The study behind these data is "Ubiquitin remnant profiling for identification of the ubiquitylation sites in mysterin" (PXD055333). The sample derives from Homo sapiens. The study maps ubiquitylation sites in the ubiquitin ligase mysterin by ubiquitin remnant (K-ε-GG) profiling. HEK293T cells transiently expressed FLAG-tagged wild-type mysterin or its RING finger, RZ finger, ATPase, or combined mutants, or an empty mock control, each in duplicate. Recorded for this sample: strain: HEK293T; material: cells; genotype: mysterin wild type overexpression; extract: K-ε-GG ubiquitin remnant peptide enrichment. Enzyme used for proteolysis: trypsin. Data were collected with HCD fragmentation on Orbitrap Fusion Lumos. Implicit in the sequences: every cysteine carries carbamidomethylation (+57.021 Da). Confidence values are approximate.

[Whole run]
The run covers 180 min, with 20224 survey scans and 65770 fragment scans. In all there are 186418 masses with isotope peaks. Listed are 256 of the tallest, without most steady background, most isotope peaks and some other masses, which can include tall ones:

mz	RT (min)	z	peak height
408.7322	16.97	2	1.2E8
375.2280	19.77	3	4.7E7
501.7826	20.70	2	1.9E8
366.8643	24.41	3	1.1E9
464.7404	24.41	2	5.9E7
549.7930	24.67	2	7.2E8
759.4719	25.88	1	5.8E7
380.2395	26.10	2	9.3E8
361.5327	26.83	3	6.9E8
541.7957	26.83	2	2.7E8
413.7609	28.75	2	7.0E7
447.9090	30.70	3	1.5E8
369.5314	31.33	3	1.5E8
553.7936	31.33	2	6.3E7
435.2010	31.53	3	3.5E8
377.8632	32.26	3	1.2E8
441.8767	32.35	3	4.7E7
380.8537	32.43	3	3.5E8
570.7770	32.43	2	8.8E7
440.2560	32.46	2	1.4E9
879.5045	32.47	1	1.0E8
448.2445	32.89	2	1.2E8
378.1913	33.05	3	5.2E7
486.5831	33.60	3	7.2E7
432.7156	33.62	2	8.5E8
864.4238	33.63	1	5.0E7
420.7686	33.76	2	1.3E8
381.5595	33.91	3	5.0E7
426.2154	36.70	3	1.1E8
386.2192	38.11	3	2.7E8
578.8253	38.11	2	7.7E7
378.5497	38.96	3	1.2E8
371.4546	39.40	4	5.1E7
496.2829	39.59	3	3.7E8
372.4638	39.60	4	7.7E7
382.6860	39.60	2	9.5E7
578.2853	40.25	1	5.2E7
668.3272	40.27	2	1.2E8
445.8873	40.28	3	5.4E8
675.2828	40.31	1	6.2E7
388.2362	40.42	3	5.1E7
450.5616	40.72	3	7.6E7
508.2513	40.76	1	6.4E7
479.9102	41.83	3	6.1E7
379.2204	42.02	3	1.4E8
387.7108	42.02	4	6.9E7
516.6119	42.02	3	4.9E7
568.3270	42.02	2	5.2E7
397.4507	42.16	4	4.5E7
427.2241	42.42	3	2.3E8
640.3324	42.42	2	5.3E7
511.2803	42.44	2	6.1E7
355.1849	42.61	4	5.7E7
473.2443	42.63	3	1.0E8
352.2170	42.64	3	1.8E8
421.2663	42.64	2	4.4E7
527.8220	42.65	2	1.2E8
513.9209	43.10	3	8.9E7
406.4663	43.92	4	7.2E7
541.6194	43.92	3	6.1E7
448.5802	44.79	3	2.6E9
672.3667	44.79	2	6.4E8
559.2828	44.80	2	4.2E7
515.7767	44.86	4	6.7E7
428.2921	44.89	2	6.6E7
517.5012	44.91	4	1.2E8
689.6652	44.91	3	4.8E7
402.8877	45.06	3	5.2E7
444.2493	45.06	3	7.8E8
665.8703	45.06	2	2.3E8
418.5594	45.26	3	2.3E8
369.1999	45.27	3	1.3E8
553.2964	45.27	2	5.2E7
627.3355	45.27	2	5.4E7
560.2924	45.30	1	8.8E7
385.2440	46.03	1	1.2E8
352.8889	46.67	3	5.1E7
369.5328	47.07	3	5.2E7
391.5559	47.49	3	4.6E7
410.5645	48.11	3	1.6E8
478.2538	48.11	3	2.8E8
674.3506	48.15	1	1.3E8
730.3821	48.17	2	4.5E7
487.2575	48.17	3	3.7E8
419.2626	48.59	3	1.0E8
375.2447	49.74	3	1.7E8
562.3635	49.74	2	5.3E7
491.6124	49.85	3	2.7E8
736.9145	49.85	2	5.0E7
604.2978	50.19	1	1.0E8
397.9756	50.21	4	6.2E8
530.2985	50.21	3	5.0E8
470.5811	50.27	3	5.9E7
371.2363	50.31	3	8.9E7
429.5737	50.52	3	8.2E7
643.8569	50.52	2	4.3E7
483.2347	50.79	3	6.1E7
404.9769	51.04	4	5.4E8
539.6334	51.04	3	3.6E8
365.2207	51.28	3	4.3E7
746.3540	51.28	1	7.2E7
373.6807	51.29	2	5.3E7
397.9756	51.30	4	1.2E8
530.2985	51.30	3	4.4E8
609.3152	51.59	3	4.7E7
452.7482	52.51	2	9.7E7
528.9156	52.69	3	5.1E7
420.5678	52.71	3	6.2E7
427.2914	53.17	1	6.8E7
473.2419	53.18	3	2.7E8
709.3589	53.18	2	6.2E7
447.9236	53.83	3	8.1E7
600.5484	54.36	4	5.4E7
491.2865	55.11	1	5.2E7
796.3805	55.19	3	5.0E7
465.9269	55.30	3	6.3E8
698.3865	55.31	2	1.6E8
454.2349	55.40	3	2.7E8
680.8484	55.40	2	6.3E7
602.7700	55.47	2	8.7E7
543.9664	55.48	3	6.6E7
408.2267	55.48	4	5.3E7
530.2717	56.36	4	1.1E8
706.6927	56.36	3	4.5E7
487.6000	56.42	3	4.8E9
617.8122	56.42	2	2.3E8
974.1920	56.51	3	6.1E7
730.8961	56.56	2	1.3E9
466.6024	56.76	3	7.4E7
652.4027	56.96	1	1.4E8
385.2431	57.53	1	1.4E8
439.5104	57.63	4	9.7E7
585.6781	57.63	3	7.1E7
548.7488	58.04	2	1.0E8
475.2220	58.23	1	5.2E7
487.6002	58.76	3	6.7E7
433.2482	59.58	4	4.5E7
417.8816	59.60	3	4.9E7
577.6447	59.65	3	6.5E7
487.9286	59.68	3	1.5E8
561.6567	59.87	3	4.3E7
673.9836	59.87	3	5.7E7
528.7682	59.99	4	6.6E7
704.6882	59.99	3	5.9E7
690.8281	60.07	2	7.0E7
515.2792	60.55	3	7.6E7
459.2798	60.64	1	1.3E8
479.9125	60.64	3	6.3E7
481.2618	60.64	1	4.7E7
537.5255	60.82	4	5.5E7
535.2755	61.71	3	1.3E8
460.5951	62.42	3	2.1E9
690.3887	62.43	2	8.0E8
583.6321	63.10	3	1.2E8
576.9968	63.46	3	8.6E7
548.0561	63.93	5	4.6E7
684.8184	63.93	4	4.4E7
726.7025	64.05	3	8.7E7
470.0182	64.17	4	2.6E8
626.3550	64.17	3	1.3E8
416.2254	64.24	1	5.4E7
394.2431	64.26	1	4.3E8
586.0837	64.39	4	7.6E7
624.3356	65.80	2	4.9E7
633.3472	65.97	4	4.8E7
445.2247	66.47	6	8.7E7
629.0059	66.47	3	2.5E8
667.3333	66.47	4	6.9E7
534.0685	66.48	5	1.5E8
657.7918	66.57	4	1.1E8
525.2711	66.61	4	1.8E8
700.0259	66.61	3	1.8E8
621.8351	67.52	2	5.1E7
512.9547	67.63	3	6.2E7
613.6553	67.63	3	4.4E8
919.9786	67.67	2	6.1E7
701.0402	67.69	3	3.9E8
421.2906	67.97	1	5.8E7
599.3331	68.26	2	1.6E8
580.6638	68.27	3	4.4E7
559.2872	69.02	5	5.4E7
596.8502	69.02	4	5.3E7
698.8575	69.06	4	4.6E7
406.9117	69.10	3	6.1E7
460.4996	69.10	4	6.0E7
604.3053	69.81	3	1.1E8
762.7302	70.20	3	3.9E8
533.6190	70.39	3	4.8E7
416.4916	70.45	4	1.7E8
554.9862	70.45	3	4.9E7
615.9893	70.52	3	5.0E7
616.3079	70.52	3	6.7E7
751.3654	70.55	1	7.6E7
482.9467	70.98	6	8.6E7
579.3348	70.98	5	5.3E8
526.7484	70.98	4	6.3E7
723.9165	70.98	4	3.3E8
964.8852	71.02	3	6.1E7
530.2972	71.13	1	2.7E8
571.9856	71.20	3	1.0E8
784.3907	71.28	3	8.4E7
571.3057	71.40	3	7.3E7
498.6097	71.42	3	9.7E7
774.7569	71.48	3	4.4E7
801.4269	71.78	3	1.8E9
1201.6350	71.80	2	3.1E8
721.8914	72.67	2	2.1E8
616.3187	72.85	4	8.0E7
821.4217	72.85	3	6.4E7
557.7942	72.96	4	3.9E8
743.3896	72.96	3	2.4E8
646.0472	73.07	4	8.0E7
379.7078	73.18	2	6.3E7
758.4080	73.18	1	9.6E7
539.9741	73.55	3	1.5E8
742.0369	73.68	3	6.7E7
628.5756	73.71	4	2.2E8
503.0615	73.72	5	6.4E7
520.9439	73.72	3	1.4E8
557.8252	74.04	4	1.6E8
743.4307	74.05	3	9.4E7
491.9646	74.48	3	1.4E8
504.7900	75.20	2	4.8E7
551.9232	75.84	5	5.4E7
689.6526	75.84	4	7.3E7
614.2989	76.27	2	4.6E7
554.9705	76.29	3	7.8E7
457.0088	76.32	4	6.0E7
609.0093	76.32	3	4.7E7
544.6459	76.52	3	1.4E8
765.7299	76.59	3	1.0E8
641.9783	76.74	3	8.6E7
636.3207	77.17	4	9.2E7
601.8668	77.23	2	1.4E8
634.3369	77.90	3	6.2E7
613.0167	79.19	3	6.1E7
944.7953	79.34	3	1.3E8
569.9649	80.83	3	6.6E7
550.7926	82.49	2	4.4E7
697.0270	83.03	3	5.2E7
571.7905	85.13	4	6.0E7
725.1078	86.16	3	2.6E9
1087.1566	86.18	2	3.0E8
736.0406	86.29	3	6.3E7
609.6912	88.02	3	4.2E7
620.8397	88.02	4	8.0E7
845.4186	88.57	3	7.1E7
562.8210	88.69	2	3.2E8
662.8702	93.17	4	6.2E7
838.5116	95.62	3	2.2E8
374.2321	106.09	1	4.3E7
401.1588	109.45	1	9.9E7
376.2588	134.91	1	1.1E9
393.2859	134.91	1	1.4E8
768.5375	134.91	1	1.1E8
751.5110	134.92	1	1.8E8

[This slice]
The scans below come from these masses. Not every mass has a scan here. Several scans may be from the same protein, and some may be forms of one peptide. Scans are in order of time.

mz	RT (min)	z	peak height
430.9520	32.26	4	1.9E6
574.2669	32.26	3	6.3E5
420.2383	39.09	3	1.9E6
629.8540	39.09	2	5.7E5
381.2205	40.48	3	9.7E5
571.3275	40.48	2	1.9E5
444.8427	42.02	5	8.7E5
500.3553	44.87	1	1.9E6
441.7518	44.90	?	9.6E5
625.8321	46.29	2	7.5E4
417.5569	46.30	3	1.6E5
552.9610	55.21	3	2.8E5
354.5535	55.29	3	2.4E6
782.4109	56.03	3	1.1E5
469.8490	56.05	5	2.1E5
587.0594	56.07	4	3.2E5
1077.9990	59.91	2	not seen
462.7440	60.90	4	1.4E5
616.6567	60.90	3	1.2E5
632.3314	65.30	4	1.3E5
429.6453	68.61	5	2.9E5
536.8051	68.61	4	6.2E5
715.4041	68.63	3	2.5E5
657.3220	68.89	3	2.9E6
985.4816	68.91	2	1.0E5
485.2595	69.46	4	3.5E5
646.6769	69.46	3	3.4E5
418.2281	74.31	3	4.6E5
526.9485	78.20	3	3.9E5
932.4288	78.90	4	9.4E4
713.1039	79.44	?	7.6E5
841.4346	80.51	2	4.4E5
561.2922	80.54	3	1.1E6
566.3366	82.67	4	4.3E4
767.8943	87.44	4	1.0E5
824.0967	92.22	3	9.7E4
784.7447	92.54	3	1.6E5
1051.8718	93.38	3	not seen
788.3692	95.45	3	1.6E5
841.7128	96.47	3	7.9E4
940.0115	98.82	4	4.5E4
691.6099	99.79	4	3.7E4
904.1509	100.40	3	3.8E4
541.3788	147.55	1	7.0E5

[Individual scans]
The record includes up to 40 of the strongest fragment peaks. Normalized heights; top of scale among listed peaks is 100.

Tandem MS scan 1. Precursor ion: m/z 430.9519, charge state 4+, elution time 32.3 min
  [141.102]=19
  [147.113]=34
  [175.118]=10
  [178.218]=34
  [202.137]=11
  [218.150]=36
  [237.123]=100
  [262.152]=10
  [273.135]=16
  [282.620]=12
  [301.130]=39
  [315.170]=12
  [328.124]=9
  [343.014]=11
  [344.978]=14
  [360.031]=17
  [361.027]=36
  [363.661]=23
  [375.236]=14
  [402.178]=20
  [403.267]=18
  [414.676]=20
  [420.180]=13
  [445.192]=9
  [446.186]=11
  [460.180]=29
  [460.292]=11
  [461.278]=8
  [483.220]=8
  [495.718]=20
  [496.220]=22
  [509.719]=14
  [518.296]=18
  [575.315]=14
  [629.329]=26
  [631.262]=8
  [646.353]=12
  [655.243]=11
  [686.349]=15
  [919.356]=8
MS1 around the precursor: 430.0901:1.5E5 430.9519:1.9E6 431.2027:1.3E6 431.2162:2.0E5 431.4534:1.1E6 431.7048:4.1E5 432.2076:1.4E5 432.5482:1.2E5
Proposed sequence: TYHYHCGVQDK(gg)AK
Chance of being right: 0.99
Protein: PHD finger protein 6 (PHF6, Q8IWS0)
Fragment annotation: y1 = 147.113 | y2 = 218.150 | y3 = 460.292 | y4 = 575.315 | b3 = 402.178 | b7 = 919.356 | b7^2+ = 460.180 | b8^2+ = 509.719 | b10^2+ = 631.262 | y5-NH3 = 686.349 | a2 = 237.123

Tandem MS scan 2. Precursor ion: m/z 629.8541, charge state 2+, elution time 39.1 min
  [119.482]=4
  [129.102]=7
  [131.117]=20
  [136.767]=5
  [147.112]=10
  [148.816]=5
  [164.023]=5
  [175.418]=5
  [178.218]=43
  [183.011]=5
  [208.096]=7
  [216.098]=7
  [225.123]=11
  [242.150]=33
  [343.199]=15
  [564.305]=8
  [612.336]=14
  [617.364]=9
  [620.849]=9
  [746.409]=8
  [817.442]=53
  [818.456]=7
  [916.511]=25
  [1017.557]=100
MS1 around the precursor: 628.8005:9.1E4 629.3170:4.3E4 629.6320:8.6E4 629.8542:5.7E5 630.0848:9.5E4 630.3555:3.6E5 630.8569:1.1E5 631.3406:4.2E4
Proposed sequence: LQTVAEK(gg)EVK
Chance of being right: 0.99
Protein: DNA damage-binding protein 1 (DDB1, Q16531)
Fragment annotation: y1 = 147.112 | y4 = 617.364 | y5 = 746.409 | y6 = 817.442 | y7 = 916.511 | y8 = 1017.557 | b2 = 242.150 | b3 = 343.199 | y1-H2O = 129.102 | y9-H2O^2+ = 564.305 | b2-NH3 = 225.123 | precursor-H2O^2+ = 620.849

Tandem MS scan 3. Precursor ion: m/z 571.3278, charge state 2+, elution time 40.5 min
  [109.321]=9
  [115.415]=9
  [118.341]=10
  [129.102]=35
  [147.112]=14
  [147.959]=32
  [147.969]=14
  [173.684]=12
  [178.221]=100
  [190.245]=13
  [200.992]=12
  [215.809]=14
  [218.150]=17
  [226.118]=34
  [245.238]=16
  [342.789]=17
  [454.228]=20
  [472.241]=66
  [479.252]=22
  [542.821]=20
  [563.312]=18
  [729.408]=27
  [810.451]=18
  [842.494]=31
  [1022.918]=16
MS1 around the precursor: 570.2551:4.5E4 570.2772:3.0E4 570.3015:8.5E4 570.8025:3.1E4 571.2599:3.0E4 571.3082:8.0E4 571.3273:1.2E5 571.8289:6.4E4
Proposed sequence: GK(gg)LHIFNAK
Chance of being right: 0.99
Protein: PHD finger protein 6 (PHF6, Q8IWS0)
Fragment annotation: y1 = 147.112 | y2 = 218.150 | y4 = 479.252 | y6 = 729.408 | y7 = 842.494 | y8^2+ = 542.821 | b6 = 810.451 | y1-H2O = 129.102

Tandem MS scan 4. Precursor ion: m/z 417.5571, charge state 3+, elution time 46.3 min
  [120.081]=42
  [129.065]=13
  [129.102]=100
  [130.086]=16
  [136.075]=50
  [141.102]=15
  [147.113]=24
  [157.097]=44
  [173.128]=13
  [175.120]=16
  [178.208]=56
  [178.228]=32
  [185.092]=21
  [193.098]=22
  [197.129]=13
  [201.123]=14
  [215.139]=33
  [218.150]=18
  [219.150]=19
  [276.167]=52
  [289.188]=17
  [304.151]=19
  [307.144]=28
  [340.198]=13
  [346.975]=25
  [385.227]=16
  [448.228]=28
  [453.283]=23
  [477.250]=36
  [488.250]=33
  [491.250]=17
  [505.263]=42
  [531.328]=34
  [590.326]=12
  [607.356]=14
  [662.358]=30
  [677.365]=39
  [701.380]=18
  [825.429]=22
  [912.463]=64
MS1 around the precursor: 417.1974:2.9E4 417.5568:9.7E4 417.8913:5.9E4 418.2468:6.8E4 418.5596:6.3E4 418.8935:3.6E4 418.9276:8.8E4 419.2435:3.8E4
Proposed sequence: GAIPSYMK(gg)AAK
Chance of being right: 0.99
Protein: Serine/threonine-protein kinase 38 (STK38, Q15208)
Fragment annotation: y1 = 147.113 | y2 = 218.150 | y3 = 289.188 | y4 = 531.328 | y5 = 662.358 | y6 = 825.429 | y7 = 912.463 | y8^2+ = 505.263 | b2 = 129.065 | y1-H2O = 129.102 | y1-NH3 = 130.086 | y2-NH3 = 201.123 | y7-NH3^2+ = 448.228 | imm Y = 136.075

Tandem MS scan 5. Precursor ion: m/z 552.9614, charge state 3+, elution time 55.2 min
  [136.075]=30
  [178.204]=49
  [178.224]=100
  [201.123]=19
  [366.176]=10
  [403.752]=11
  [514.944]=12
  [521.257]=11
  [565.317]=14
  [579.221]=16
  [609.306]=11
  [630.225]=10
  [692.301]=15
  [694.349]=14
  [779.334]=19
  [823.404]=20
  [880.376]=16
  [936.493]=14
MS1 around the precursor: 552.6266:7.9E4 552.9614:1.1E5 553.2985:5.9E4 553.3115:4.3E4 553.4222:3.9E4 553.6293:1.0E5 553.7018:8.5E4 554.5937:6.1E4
Proposed sequence: VHELK(gg)IEEYVQR
Chance of being right: 0.90
Protein: Methyltransferase-like protein 25B (METTL25B, Q96FB5)
Fragment annotation: y4 = 565.317 | y5 = 694.349 | y6 = 823.404 | y7 = 936.493 | b3 = 366.176 | imm Y = 136.075

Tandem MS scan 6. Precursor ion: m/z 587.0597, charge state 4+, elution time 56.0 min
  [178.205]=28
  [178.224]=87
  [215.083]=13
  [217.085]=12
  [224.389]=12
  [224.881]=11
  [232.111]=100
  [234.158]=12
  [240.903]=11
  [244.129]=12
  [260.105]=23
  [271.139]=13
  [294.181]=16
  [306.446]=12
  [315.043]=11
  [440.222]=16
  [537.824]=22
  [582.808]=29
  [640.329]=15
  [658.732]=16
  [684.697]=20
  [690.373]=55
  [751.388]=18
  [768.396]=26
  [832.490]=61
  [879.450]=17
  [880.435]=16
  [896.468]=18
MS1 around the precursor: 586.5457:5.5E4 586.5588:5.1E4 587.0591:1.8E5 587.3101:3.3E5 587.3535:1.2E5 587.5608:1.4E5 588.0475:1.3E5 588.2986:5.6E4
Proposed sequence: CVQTAHNILK(gg)GLQQENHLK
Chance of being right: 0.60
Alternatives: another sequence or form, 0.40
Protein: Ubiquitin-associated and SH3 domain-containing protein B (UBASH3B, Q8TF42), if the peptide is right
Fragment annotation: y5 = 640.329 | y6 = 768.396 | y7 = 896.468 | b2 = 260.105 | y6-NH3 = 751.388 | y7-NH3^2+ = 440.222 | a2 = 232.111 | precursor-NH3^4+ = 582.808

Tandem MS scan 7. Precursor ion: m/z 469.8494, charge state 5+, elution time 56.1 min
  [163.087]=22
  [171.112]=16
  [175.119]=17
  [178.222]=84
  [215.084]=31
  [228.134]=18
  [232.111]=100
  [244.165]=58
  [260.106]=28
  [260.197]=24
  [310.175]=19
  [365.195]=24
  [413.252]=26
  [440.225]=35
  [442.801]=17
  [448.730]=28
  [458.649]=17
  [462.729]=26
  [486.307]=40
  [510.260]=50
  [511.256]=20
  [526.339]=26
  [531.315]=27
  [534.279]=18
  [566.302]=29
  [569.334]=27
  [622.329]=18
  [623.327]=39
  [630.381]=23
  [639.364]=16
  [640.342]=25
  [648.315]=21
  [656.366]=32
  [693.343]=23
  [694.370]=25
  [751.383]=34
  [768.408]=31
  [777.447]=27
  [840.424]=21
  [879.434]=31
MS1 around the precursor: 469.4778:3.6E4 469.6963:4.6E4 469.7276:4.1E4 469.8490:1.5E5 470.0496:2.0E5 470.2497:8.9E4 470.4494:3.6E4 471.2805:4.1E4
Proposed sequence: CVQTAHNILK(gg)GLQQENHLK
Chance of being right: 0.90
Protein: Ubiquitin-associated and SH3 domain-containing protein B (UBASH3B, Q8TF42)
Fragment annotation: y2 = 260.197 | y5 = 640.342 | y6 = 768.408 | y7^2+ = 448.730 | b2 = 260.106 | b8^2+ = 462.729 | y5-H2O = 622.329 | y5-NH3 = 623.327 | y6-NH3 = 751.383 | y7-NH3 = 879.434 | y7-NH3^2+ = 440.225 | b9-H2O^2+ = 510.260 | a2 = 232.111 | int. HNI = 365.195 | int. LK(gg)G = 413.252 | int. ILK(gg)G = 526.339

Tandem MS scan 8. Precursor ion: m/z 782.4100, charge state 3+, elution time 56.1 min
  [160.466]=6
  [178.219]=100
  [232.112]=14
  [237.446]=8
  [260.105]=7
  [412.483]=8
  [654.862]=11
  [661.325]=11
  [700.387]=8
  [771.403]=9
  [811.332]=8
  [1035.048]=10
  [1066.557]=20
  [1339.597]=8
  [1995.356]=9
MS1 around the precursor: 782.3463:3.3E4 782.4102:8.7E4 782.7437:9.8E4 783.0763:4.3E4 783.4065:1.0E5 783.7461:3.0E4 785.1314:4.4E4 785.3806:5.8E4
Proposed sequence: CVQTAHNILK(gg)GLQQENHLK
Chance of being right: 0.60
Alternatives: another sequence or form, 0.40
Protein: Ubiquitin-associated and SH3 domain-containing protein B (UBASH3B, Q8TF42), if the peptide is right
Fragment annotation: y9 = 1066.557 | y10^2+ = 654.862 | b2 = 260.105 | y17-NH3^2+ = 1035.048 | a2 = 232.112

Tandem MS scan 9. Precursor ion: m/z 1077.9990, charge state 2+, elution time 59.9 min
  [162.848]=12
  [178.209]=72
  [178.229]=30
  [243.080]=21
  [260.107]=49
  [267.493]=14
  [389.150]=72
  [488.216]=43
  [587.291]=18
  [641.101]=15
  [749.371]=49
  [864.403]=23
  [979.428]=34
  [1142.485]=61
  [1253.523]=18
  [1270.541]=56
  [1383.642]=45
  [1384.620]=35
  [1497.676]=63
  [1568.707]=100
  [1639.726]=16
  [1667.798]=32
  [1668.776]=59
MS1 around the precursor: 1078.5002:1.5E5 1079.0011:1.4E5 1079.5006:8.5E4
Proposed sequence: MQEVVANLQYDDGSGMK(gg)R
Chance of being right: 0.99
Protein: DNA damage-binding protein 1 (DDB1, Q16531)
Fragment annotation: y6 = 749.371 | y7 = 864.403 | y8 = 979.428 | y9 = 1142.485 | y10 = 1270.541 | y11 = 1383.642 | y12 = 1497.676 | y13 = 1568.707 | y14 = 1667.798 | b2 = 260.107 | b3 = 389.150 | b4 = 488.216 | b5 = 587.291 | y10-NH3 = 1253.523 | b2-NH3 = 243.080

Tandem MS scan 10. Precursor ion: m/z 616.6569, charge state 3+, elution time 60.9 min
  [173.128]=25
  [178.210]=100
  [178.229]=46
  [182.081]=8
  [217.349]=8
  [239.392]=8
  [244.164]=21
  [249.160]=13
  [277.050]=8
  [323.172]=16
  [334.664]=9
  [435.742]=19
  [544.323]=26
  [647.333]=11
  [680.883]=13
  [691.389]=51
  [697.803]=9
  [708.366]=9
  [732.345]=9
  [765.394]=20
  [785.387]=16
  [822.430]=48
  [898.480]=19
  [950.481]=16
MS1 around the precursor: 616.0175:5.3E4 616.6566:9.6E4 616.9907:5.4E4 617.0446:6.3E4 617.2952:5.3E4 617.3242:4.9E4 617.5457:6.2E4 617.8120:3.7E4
Proposed sequence: REK(gg)EAGLQMFGQLAR
Chance of being right: 0.90
Protein: Ubiquitin conjugation factor E4 A (UBE4A, Q14139)
Fragment annotation: y5 = 544.323 | y6 = 691.389 | y7 = 822.430 | y8 = 950.481 | b6 = 785.387 | b7 = 898.480

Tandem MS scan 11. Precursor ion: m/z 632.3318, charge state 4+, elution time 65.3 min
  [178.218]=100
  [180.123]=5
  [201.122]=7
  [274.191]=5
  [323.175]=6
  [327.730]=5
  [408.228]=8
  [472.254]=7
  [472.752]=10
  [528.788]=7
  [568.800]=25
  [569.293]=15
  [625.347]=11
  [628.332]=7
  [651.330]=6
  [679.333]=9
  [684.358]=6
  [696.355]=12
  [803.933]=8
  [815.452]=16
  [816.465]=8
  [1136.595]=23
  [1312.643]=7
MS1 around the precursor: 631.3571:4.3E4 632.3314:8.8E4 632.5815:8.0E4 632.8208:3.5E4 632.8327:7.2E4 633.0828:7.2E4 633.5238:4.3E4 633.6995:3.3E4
Proposed sequence: KGFSCVK(gg)NELLPSHPLELSEK
Chance of being right: 0.50
Alternatives: K(gg)GFSCVKNELLPSHPLELSEK, 0.40
Positional isomers that this scan does not fully resolve.
Protein: Proteasome maturation protein (POMP, Q9Y244)
Fragment annotation for the first candidate: y7 = 815.452 | y7^2+ = 408.228 | y10 = 1136.595 | y10^2+ = 568.800 | y11^2+ = 625.347 | b6 = 679.333 | b17^3+ = 684.358 | a6 = 651.330

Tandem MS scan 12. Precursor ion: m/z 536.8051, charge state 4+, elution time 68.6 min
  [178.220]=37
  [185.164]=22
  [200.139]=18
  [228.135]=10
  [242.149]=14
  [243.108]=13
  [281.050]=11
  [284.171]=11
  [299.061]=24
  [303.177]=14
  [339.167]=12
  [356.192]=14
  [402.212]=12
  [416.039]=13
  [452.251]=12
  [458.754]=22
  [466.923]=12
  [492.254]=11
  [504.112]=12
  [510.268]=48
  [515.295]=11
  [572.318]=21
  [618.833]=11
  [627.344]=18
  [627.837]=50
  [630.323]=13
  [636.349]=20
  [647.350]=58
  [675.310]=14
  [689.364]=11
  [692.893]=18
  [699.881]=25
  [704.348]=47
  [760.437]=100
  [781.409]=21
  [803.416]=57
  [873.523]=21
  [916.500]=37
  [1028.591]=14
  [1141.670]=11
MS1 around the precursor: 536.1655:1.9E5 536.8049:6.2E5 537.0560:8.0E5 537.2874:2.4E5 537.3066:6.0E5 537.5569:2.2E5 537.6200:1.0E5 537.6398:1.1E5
Proposed sequence: VK(gg)SAFLLQNLLVGHPEHK
Chance of being right: 0.99
Protein: Hsp70-binding protein 1 (HSPBP1, Q9NZL4)
Fragment annotation: y2 = 284.171 | y4 = 510.268 | y6 = 704.348 | y7 = 803.416 | y7^2+ = 402.212 | y8 = 916.500 | y8^2+ = 458.754 | y9^2+ = 515.295 | y10^2+ = 572.318 | y11^2+ = 636.349 | y12^2+ = 692.893 | b5 = 647.350 | b6 = 760.437 | b7 = 873.523 | y4-H2O = 492.254 | y11-H2O^2+ = 627.344 | y11-NH3^2+ = 627.837 | b5-NH3 = 630.323 | int. NL-CO = 200.139 | int. NL = 228.135 | int. LQ = 242.149 | int. QN = 243.108 | int. LQN = 356.192

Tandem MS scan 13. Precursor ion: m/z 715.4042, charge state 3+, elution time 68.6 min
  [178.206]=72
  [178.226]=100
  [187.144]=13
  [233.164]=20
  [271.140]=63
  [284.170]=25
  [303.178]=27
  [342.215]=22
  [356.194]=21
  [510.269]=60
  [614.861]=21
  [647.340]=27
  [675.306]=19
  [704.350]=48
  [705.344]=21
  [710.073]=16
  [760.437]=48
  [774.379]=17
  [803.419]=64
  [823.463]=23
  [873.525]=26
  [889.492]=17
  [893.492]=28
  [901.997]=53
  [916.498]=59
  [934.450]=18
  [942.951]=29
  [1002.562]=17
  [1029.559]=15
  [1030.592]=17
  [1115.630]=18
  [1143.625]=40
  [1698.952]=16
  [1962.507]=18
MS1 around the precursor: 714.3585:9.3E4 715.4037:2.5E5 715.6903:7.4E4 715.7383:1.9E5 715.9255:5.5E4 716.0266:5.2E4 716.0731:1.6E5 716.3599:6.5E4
The same neutral mass as scan 12, at another charge and at about the same time. Recurring here: that scan's b5, b6, b7, y2, y4, y6, y7 and y8.
Proposed sequence: VK(gg)SAFLLQNLLVGHPEHK
Chance of being right: 0.99
Protein: Hsp70-binding protein 1 (HSPBP1, Q9NZL4)
Fragment annotation: y2 = 284.170 | y4 = 510.269 | y6 = 704.350 | y7 = 803.419 | y8 = 916.498 | y10 = 1143.625 | y16^2+ = 901.997 | b2 = 342.215 | b5 = 647.340 | b6 = 760.437 | b7 = 873.525 | b9 = 1115.630 | b10^2+ = 614.861 | y15-NH3 = 1698.952 | y16-NH3^2+ = 893.492 | int. LQN = 356.194

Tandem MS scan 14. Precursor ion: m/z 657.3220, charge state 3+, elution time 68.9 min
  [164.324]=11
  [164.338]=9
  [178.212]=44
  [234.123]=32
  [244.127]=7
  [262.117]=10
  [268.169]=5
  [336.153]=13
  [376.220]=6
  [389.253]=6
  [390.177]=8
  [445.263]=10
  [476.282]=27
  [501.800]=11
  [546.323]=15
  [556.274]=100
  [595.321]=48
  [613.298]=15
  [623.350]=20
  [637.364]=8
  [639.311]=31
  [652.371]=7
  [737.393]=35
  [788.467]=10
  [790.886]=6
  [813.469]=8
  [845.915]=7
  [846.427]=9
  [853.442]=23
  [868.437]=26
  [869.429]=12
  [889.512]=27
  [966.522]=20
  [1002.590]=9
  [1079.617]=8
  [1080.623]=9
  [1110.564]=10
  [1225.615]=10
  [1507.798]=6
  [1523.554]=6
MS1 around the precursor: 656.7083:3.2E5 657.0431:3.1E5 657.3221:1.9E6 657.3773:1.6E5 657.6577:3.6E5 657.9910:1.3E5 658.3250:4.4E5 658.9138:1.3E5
Proposed sequence: NFQLNQDK(gg)MNFSTLR
Chance of being right: 0.99
Protein: Proteasome maturation protein (POMP, Q9Y244)
Fragment annotation: y3 = 389.253 | y4 = 476.282 | y5 = 623.350 | y6 = 737.393 | y7 = 868.437 | y8 = 1110.564 | y9 = 1225.615 | y9^2+ = 613.298 | y12^2+ = 790.886 | b2 = 262.117 | b3 = 390.177 | y13-H2O^2+ = 845.915 | y13-NH3^2+ = 846.427 | a2 = 234.123 | int. FST = 336.153

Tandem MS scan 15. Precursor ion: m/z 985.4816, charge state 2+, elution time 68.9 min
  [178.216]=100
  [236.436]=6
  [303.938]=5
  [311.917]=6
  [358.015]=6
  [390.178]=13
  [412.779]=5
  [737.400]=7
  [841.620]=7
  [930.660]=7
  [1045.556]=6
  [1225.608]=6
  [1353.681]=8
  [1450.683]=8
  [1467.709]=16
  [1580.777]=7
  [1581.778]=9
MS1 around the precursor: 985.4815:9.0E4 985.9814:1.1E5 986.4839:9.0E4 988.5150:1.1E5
Same neutral mass as scan 14, in a different charge state and at about the same time. Recurring here: scan 14's b3, y6 and y9.
Proposed sequence: NFQLNQDK(gg)MNFSTLR
Chance of being right: 0.90
Protein: Proteasome maturation protein (POMP, Q9Y244)
Fragment annotation: y6 = 737.400 | y9 = 1225.608 | y10 = 1353.681 | y11 = 1467.709 | y12 = 1580.777 | b3 = 390.178 | y11-NH3 = 1450.683 | y12 M+1 = 1581.778

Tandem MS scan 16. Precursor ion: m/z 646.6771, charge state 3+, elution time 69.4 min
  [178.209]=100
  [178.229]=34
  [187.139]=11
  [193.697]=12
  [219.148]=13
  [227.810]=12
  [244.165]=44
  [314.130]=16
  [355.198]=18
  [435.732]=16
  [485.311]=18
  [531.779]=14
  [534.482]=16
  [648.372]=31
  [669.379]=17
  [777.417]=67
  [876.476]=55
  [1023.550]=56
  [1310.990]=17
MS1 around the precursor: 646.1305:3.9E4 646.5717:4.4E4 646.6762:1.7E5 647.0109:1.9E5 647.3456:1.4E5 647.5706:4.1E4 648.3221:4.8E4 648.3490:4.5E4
Proposed sequence: QKDMAK(gg)VFVEYIQPK
Chance of being right: 0.50
Alternatives: QK(gg)DMAKVFVEYIQPK, 0.40
Positional isomers that this scan does not fully resolve.
Protein: Ubiquitin conjugation factor E4 A (UBE4A, Q14139)
Fragment annotation for the first candidate: y2 = 244.165 | y4 = 485.311 | y5 = 648.372 | y6 = 777.417 | y7 = 876.476 | y8 = 1023.550 | b8^2+ = 531.779 | y3-NH3 = 355.198

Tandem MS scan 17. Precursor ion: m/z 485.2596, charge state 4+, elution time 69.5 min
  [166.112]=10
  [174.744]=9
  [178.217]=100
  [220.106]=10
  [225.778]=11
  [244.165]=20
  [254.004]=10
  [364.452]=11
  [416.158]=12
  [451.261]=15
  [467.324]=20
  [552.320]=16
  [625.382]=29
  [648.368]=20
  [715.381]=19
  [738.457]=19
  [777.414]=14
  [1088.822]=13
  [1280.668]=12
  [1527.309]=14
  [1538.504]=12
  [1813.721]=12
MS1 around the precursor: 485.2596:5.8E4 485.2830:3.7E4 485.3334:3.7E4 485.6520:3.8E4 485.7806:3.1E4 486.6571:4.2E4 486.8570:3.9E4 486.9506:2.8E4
Proposed sequence: QKDMAK(gg)VFVEYIQPK
Chance of being right: 0.30
Alternatives: QK(gg)DMAKVFVEYIQPK, 0.30; another sequence or form, 0.40
Positional isomers that this scan does not fully resolve.
Protein: Ubiquitin conjugation factor E4 A (UBE4A, Q14139), if the peptide is right
Fragment annotation for the first candidate: y2 = 244.165 | y5 = 648.368 | y6 = 777.414

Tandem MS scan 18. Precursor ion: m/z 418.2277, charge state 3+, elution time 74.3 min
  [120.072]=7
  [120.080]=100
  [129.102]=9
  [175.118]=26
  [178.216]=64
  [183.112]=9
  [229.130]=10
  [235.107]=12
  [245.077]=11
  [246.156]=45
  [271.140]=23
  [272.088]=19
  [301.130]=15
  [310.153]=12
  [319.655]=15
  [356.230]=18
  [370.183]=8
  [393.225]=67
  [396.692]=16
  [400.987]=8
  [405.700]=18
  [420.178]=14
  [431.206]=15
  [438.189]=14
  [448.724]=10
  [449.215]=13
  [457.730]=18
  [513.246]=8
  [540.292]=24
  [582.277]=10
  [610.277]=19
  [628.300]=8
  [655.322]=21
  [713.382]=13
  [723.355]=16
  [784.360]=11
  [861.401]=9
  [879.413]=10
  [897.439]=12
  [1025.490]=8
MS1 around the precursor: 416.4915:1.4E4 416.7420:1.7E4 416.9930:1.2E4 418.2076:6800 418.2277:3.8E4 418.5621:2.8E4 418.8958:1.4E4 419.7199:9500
Proposed sequence: LK(gg)LEDFFAR
Chance of being right: 0.99
Protein: Glucose-6-phosphate 1-dehydrogenase (G6PD, P11413)
Fragment annotation: y1 = 175.118 | y2 = 246.156 | y3 = 393.225 | y4 = 540.292 | y5 = 655.322 | y6 = 784.360 | y7 = 897.439 | b2 = 356.230 | b5 = 713.382 | y2-NH3 = 229.130 | y5-NH3^2+ = 319.655 | int. ED = 245.077 | imm F = 120.080

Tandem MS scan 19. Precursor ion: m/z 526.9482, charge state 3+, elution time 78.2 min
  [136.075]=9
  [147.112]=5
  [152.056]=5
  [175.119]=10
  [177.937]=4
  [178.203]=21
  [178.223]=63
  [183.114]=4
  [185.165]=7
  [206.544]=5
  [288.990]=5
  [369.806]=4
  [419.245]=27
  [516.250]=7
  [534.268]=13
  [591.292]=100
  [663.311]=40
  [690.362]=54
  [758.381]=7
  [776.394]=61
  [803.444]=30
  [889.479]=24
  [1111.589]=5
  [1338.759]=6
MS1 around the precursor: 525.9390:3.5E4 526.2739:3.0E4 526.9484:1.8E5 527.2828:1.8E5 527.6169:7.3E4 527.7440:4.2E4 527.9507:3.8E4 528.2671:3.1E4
Proposed sequence: TK(gg)GDFILVGDLMR
Chance of being right: 0.99
Protein: DNA damage-binding protein 1 (DDB1, Q16531)
Fragment annotation: y1 = 175.119 | y3 = 419.245 | y4 = 534.268 | y5 = 591.292 | y6 = 690.362 | y7 = 803.444 | b5 = 663.311 | b6 = 776.394 | b7 = 889.479 | b6-H2O = 758.381

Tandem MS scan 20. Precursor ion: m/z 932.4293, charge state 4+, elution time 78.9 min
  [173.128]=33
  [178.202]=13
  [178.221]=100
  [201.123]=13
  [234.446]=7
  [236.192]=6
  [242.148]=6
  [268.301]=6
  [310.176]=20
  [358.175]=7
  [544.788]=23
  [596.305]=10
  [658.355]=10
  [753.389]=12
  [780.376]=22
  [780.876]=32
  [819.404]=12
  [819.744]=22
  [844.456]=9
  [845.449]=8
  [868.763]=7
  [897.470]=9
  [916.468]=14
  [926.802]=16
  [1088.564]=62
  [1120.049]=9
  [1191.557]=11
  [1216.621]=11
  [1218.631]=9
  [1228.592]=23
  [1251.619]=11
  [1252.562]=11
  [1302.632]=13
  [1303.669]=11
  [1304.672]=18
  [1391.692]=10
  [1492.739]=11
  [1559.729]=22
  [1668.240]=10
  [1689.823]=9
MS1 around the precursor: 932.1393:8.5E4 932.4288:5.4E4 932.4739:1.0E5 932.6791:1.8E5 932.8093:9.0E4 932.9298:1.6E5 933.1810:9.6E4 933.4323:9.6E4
Proposed sequence: SIDDTSNFDEFPESDILK(gg)PTVATSNHPETDYK
Chance of being right: 0.60
Alternatives: another sequence or form, 0.40
Protein: Serine/threonine-protein kinase 38 (STK38, Q15208), if the peptide is right
Fragment annotation: y2 = 310.176 | y14 = 1559.729 | y14^2+ = 780.376 | y21^2+ = 1228.592 | y21^3+ = 819.404 | b2 = 201.123 | a2 = 173.128 | y14^2+ M+1 = 780.876 | y21^3+ M+1 = 819.744

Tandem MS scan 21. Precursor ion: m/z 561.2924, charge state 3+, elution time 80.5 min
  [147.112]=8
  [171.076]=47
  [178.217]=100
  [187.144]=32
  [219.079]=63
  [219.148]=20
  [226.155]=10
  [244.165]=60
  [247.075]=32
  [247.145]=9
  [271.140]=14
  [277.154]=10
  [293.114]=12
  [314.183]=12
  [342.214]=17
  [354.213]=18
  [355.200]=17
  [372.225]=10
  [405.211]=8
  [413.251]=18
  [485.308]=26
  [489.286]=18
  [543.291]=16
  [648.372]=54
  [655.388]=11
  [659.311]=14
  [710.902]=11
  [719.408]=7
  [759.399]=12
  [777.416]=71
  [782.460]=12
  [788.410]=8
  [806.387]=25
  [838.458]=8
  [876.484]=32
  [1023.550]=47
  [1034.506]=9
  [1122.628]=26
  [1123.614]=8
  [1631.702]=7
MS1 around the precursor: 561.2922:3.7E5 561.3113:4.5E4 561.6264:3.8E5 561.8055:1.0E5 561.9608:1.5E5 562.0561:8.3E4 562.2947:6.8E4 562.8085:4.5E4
Proposed sequence: DMAK(gg)VFVEYIQPK
Chance of being right: 0.99
Protein: Ubiquitin conjugation factor E4 A (UBE4A, Q14139)
Fragment annotation: y1 = 147.112 | y2 = 244.165 | y3 = 372.225 | y4 = 485.308 | y5 = 648.372 | y6 = 777.416 | y7 = 876.484 | y8 = 1023.550 | y9 = 1122.628 | b2 = 247.075 | b5 = 659.311 | b6 = 806.387 | b8 = 1034.506 | y2-H2O = 226.155 | y3-H2O = 354.213 | y3-NH3 = 355.200 | y6-H2O = 759.399 | a2 = 219.079 | int. VF-CO = 219.148 | int. VF = 247.145 | int. YI = 277.154 | int. EY = 293.114 | int. AK(gg) = 314.183 | int. K(gg)V = 342.214 | int. YIQ = 405.211 | int. AK(gg)V = 413.251

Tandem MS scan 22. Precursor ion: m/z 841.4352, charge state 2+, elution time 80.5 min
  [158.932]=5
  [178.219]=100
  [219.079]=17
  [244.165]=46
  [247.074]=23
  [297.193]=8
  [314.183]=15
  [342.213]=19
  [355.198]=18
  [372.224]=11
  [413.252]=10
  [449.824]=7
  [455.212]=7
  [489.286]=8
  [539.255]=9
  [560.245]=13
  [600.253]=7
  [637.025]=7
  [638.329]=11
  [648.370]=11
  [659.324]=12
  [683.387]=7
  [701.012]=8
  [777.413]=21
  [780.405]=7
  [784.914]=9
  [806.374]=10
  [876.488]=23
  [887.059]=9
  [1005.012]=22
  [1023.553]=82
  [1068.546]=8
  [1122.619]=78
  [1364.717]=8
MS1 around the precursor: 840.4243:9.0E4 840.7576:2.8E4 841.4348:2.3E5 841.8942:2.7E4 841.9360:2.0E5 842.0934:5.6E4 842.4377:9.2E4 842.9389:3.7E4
The same neutral mass as scan 21, in a different charge state and at about the same time. The peaks in common include that scan's b6, y2, y3, y5, y6, y7, y8 and y9.
Proposed sequence: DMAK(gg)VFVEYIQPK
Chance of being right: 0.99
Protein: Ubiquitin conjugation factor E4 A (UBE4A, Q14139)
Fragment annotation: y2 = 244.165 | y3 = 372.224 | y5 = 648.370 | y6 = 777.413 | y7 = 876.488 | y8 = 1023.553 | y9 = 1122.619 | b2 = 247.074 | b4 = 560.245 | b5 = 659.324 | b6 = 806.374 | y3-NH3 = 355.198 | a2 = 219.079 | int. AK(gg) = 314.183 | int. K(gg)V = 342.213 | int. AK(gg)V = 413.252

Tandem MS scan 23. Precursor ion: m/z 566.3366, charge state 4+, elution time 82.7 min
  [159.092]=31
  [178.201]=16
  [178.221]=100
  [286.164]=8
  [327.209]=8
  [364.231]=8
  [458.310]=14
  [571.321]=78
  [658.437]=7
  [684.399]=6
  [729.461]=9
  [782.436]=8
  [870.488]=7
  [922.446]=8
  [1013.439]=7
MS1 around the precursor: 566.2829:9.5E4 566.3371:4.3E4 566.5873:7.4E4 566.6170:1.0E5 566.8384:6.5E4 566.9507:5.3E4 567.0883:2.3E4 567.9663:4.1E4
Proposed sequence: LLHPPSHWPLIK(gg)ATVGLIR
Chance of being right: 0.90
Protein: Catenin beta-1 (CTNNB1, P35222)
Fragment annotation: y4 = 458.310 | y6 = 658.437 | y7 = 729.461 | b3 = 364.231 | b7 = 782.436 | imm W = 159.092

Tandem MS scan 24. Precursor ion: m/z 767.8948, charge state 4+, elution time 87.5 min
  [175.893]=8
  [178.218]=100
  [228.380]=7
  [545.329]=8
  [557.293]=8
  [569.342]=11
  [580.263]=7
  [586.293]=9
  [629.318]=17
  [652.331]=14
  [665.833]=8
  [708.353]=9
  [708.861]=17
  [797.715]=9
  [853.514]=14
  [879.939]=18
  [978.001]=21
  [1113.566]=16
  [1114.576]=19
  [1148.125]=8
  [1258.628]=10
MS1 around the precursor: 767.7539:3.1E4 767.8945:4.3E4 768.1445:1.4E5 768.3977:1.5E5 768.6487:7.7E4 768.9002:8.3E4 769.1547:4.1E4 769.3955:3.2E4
Proposed sequence: GLGSELK(gg)DSIPVTELSASGPFESHDLLR
Chance of being right: 0.60
Alternatives: another sequence or form, 0.40
Protein: Proteasome maturation protein (POMP, Q9Y244), if the peptide is right
Fragment annotation: y9 = 1113.566 | y11^2+ = 629.318 | y13^2+ = 708.353 | y16^2+ = 879.939 | y18^2+ = 978.001 | y18^3+ = 652.331 | b6 = 557.293 | b10 = 1114.576

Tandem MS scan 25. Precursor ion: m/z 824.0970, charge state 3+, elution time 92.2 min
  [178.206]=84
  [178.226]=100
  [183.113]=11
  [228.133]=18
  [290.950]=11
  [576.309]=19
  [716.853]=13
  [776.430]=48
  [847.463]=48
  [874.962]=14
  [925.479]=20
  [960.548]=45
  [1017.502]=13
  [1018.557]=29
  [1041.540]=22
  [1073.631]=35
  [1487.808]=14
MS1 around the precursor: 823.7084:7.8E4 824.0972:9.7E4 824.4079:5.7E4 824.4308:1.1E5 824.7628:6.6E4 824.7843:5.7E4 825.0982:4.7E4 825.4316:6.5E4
Proposed sequence: GAVYSMVEFNGK(gg)LLASINSTVR
Chance of being right: 0.90
Protein: DNA damage-binding protein 1 (DDB1, Q16531)
Fragment annotation: y5 = 576.309 | y7 = 776.430 | y8 = 847.463 | y9 = 960.548 | y10 = 1073.631 | b3 = 228.133

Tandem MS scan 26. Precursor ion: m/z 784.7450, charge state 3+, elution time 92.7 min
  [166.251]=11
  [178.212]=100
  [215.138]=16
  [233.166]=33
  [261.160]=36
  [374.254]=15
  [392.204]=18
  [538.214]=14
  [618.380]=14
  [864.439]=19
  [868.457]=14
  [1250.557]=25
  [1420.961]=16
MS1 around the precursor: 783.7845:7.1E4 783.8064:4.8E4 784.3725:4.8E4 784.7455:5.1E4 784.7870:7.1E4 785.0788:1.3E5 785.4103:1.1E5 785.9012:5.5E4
Proposed sequence: LFMLLLEK(gg)EEQMDGTVTLK
Chance of being right: 0.60
Alternatives: another sequence or form, 0.40
Protein: DNA damage-binding protein 1 (DDB1, Q16531), if the peptide is right
Fragment annotation: y8 = 864.439 | b2 = 261.160 | b3 = 392.204 | b5 = 618.380 | a2 = 233.166

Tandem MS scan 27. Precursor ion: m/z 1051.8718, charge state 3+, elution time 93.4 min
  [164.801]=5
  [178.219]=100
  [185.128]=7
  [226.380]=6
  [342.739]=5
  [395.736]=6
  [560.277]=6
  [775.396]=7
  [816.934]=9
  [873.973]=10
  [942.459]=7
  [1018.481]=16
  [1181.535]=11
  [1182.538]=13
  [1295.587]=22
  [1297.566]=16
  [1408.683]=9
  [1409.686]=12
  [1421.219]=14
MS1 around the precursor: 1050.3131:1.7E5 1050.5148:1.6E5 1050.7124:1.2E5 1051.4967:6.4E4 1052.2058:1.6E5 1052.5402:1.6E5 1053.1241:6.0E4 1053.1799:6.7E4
Proposed sequence: LAEPSQMLK(gg)HAVVNLINYQDDAELATR
Chance of being right: 0.90
Protein: Catenin beta-1 (CTNNB1, P35222)
Fragment annotation: y7 = 775.396 | y9 = 1018.481 | y10 = 1181.535 | y11 = 1295.587 | y12 = 1408.683 | b2 = 185.128 | b14^2+ = 816.934 | y10 M+1 = 1182.538 | y12 M+1 = 1409.686

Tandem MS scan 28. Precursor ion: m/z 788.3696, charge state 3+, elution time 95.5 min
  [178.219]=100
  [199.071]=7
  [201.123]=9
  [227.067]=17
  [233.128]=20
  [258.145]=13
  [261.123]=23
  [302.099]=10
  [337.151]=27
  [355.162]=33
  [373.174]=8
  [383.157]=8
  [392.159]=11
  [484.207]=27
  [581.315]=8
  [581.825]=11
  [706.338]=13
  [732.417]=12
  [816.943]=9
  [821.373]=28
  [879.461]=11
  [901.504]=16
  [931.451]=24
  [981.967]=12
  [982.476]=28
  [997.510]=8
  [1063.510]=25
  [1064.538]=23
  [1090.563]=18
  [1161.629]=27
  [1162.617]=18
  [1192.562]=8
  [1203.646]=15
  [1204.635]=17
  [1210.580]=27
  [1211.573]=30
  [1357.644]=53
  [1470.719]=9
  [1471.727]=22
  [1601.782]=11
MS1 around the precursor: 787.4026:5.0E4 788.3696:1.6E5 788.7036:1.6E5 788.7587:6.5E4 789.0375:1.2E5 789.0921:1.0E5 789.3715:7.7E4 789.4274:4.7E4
Proposed sequence: EDGVTPYMIFFK(gg)DGLEMEK
Chance of being right: 0.99
Protein: Translationally-controlled tumor protein (TPT1, P13693)
Fragment annotation: y6 = 706.338 | y7 = 821.373 | y8 = 1063.510 | y9 = 1210.580 | y10 = 1357.644 | y11 = 1470.719 | y12 = 1601.782 | y14^2+ = 931.451 | y15^2+ = 981.967 | b3 = 302.099 | y2-H2O = 258.145 | y9-H2O = 1192.562 | b2-H2O = 227.067 | b4-H2O = 383.157 | b5-H2O = 484.207 | int. DGVT = 373.174 | y15^2+ M+1 = 982.476 | y9 M+1 = 1211.573

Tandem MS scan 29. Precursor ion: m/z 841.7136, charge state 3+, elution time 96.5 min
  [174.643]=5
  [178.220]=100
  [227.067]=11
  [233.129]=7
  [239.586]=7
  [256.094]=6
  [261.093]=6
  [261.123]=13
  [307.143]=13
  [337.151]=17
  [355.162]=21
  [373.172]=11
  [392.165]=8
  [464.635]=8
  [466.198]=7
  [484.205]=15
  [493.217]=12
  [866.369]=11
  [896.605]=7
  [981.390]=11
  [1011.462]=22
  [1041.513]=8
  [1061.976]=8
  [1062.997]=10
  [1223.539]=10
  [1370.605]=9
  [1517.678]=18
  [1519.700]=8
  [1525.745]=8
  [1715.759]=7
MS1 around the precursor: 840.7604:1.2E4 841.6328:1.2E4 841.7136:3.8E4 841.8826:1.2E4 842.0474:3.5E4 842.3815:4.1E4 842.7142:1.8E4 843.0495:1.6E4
Relative to scan 28, the neutral mass is about 160.03 Da heavier. Shifted by that mass: that scan's y6 to 866.369 (y7 here), y7 to 981.390 (y8 here), y8 to 1223.539 (y9 here), y9 to 1370.605 (y10 here), y10 to 1517.678 (y11 here).
Proposed sequence: EDGVTPYMIFFK(gg)DGLEMEKC
Chance of being right: 0.90
Protein: Translationally-controlled tumor protein (TPT1, P13693)
Fragment annotation: y2 = 307.143 | y7 = 866.369 | y8 = 981.390 | y9 = 1223.539 | y10 = 1370.605 | y11 = 1517.678 | y15^2+ = 1011.462 | y16^2+ = 1061.976 | b2-H2O = 227.067 | b5-H2O = 484.205 | int. DGVT = 373.172 | int. PYM = 392.165

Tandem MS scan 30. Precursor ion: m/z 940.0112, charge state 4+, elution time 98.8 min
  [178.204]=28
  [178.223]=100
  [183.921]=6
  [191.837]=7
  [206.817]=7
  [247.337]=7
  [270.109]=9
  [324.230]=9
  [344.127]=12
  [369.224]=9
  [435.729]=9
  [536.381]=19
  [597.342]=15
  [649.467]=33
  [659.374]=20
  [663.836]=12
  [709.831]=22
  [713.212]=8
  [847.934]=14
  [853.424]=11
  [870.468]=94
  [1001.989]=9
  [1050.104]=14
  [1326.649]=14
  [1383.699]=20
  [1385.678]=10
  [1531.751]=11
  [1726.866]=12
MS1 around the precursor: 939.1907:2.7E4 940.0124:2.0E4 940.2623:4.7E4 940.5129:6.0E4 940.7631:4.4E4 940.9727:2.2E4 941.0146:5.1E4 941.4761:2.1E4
Proposed sequence: VPILIIPK(gg)SGIPLPNESSQYIGPDMLPNPSLNTK
Chance of being right: 0.60
Alternatives: another sequence or form, 0.40
Protein: Transcription factor HIVEP2 (HIVEP2, P31629), if the peptide is right
Fragment annotation: y6 = 659.374 | y8 = 870.468 | y8^2+ = 435.729 | y12 = 1326.649 | y12^2+ = 663.836 | y13 = 1383.699 | b5 = 536.381 | b6 = 649.467 | y8-NH3 = 853.424 | int. GPD = 270.109 | int. PIL = 324.230 | int. PDM = 344.127

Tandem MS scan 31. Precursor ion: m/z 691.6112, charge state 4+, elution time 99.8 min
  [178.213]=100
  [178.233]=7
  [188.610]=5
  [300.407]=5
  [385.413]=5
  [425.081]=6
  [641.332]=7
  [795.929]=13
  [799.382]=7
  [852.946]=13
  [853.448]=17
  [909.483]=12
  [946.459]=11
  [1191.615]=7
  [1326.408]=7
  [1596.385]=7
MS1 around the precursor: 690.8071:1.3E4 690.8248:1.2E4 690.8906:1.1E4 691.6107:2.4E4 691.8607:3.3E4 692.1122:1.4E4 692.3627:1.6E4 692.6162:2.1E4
Proposed sequence: K(gg)TEPATGFIDGDLIESFLDISRPK
Chance of being right: 0.60
Alternatives: another sequence or form, 0.40
Protein: DNA damage-binding protein 1 (DDB1, Q16531), if the peptide is right
Fragment annotation: y10 = 1191.615 | y15^2+ = 852.946 | y16^2+ = 909.483 | b5 = 641.332 | b7 = 799.382 | b8 = 946.459 | y15^2+ M+1 = 853.448

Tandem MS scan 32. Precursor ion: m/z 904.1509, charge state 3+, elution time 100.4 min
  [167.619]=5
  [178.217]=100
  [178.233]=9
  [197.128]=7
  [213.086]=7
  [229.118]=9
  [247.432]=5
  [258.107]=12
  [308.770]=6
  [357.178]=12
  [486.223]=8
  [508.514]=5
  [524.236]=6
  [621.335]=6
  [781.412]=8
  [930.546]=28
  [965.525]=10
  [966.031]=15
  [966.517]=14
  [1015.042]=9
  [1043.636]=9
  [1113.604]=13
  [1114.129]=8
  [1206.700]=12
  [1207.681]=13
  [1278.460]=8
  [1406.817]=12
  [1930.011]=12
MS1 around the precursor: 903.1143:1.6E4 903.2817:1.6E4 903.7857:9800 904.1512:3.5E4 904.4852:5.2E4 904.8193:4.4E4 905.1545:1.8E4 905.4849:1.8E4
Proposed sequence: DLQEPVVPDPDVSIYLPVLK(gg)TMK
Chance of being right: 0.90
Protein: Checkpoint protein HUS1 (HUS1, O60921)
Fragment annotation: y4 = 621.335 | y7 = 930.546 | y8 = 1043.636 | y9 = 1206.700 | y11 = 1406.817 | y16 = 1930.011 | y16^2+ = 965.525 | y17^2+ = 1015.042 | b2 = 229.118 | b3 = 357.178 | b4 = 486.223 | b7 = 781.412 | int. PDPDV = 524.236 | y16^2+ M+1 = 966.031

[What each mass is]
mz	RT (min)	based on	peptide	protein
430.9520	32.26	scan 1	TYHYHCGVQDK(gg)AK	PHF6
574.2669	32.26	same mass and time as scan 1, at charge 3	TYHYHCGVQDK(gg)AK	PHF6
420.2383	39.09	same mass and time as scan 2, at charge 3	LQTVAEK(gg)EVK	DDB1
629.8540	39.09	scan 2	LQTVAEK(gg)EVK	DDB1
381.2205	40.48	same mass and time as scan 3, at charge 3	GK(gg)LHIFNAK	PHF6
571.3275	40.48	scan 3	GK(gg)LHIFNAK	PHF6
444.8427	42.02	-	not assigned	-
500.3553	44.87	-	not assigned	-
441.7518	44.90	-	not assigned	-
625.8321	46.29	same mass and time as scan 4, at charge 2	GAIPSYMK(gg)AAK	STK38
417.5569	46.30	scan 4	GAIPSYMK(gg)AAK	STK38
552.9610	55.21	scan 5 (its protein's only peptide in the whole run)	VHELK(gg)IEEYVQR	METTL25B (rests on one peptide)
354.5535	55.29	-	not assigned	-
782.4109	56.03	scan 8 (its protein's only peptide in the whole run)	CVQTAHNILK(gg)GLQQENHLK (uncertain)	UBASH3B, if the peptide is right (rests on one peptide)
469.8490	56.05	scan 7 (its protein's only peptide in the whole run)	CVQTAHNILK(gg)GLQQENHLK	UBASH3B (rests on one peptide)
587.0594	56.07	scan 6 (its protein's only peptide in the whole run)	CVQTAHNILK(gg)GLQQENHLK (uncertain)	UBASH3B, if the peptide is right (rests on one peptide)
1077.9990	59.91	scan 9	MQEVVANLQYDDGSGMK(gg)R	DDB1
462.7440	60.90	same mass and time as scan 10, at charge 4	REK(gg)EAGLQMFGQLAR	UBE4A
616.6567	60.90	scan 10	REK(gg)EAGLQMFGQLAR	UBE4A
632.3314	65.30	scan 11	KGFSCVK(gg)NELLPSHPLELSEK (site uncertain)	POMP
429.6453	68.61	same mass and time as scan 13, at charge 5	VK(gg)SAFLLQNLLVGHPEHK	HSPBP1
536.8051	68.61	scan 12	VK(gg)SAFLLQNLLVGHPEHK	HSPBP1
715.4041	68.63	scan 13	VK(gg)SAFLLQNLLVGHPEHK	HSPBP1
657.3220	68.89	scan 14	NFQLNQDK(gg)MNFSTLR	POMP
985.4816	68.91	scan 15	NFQLNQDK(gg)MNFSTLR	POMP
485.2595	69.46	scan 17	QKDMAK(gg)VFVEYIQPK (only a guess)	UBE4A, if the peptide is right
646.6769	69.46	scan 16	QKDMAK(gg)VFVEYIQPK (site uncertain)	UBE4A
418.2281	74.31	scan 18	LK(gg)LEDFFAR	G6PD
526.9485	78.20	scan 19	TK(gg)GDFILVGDLMR	DDB1
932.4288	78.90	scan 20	SIDDTSNFDEFPESDILK(gg)PTVATSNHPETDYK (uncertain)	STK38, if the peptide is right
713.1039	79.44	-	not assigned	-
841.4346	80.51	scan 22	DMAK(gg)VFVEYIQPK	UBE4A
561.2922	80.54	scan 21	DMAK(gg)VFVEYIQPK	UBE4A
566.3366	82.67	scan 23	LLHPPSHWPLIK(gg)ATVGLIR	CTNNB1
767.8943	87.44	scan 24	GLGSELK(gg)DSIPVTELSASGPFESHDLLR (uncertain)	POMP, if the peptide is right
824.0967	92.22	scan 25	GAVYSMVEFNGK(gg)LLASINSTVR	DDB1
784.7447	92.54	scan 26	LFMLLLEK(gg)EEQMDGTVTLK (uncertain)	DDB1, if the peptide is right
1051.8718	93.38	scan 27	LAEPSQMLK(gg)HAVVNLINYQDDAELATR	CTNNB1
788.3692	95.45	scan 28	EDGVTPYMIFFK(gg)DGLEMEK	TPT1
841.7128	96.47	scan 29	EDGVTPYMIFFK(gg)DGLEMEKC	TPT1
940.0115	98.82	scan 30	VPILIIPK(gg)SGIPLPNESSQYIGPDMLPNPSLNTK (uncertain)	HIVEP2, if the peptide is right
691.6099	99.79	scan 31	K(gg)TEPATGFIDGDLIESFLDISRPK (uncertain)	DDB1, if the peptide is right
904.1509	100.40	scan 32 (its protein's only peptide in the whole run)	DLQEPVVPDPDVSIYLPVLK(gg)TMK	HUS1 (rests on one peptide)
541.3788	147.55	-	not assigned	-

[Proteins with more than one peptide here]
- Scans 1 and 3: 2 peptides of PHD finger protein 6 (PHF6, Q8IWS0). These scans cover residues 226-234 and 300-312 of its 365 residues.
- Scans 2, 9, 19 and 25: 4 peptides of DNA damage-binding protein 1 (DDB1, Q16531). These scans cover residues 858-889, 916-928 and 1105-1122 of its 1140 residues. Scans 26 and 31 may belong here too.
- Scans 10, 16, 21 and 22: 3 peptides of Ubiquitin conjugation factor E4 A (UBE4A, Q14139). These scans cover residues 303-317 and 830-844 of its 1066 residues. Scan 17 may belong here too.
- Scans 11, 14 and 15: 2 peptides of Proteasome maturation protein (POMP, Q9Y244). These scans cover residues 33-68 of its 141 residues. Scan 24 may belong here too.
- Scans 23 and 27: 2 peptides of Catenin beta-1 (CTNNB1, P35222). These scans cover residues 125-151 and 497-515 of its 781 residues.
- Scans 28 and 29: 2 peptides of Translationally-controlled tumor protein (TPT1, P13693). These scans cover residues 153-172 of its 172 residues.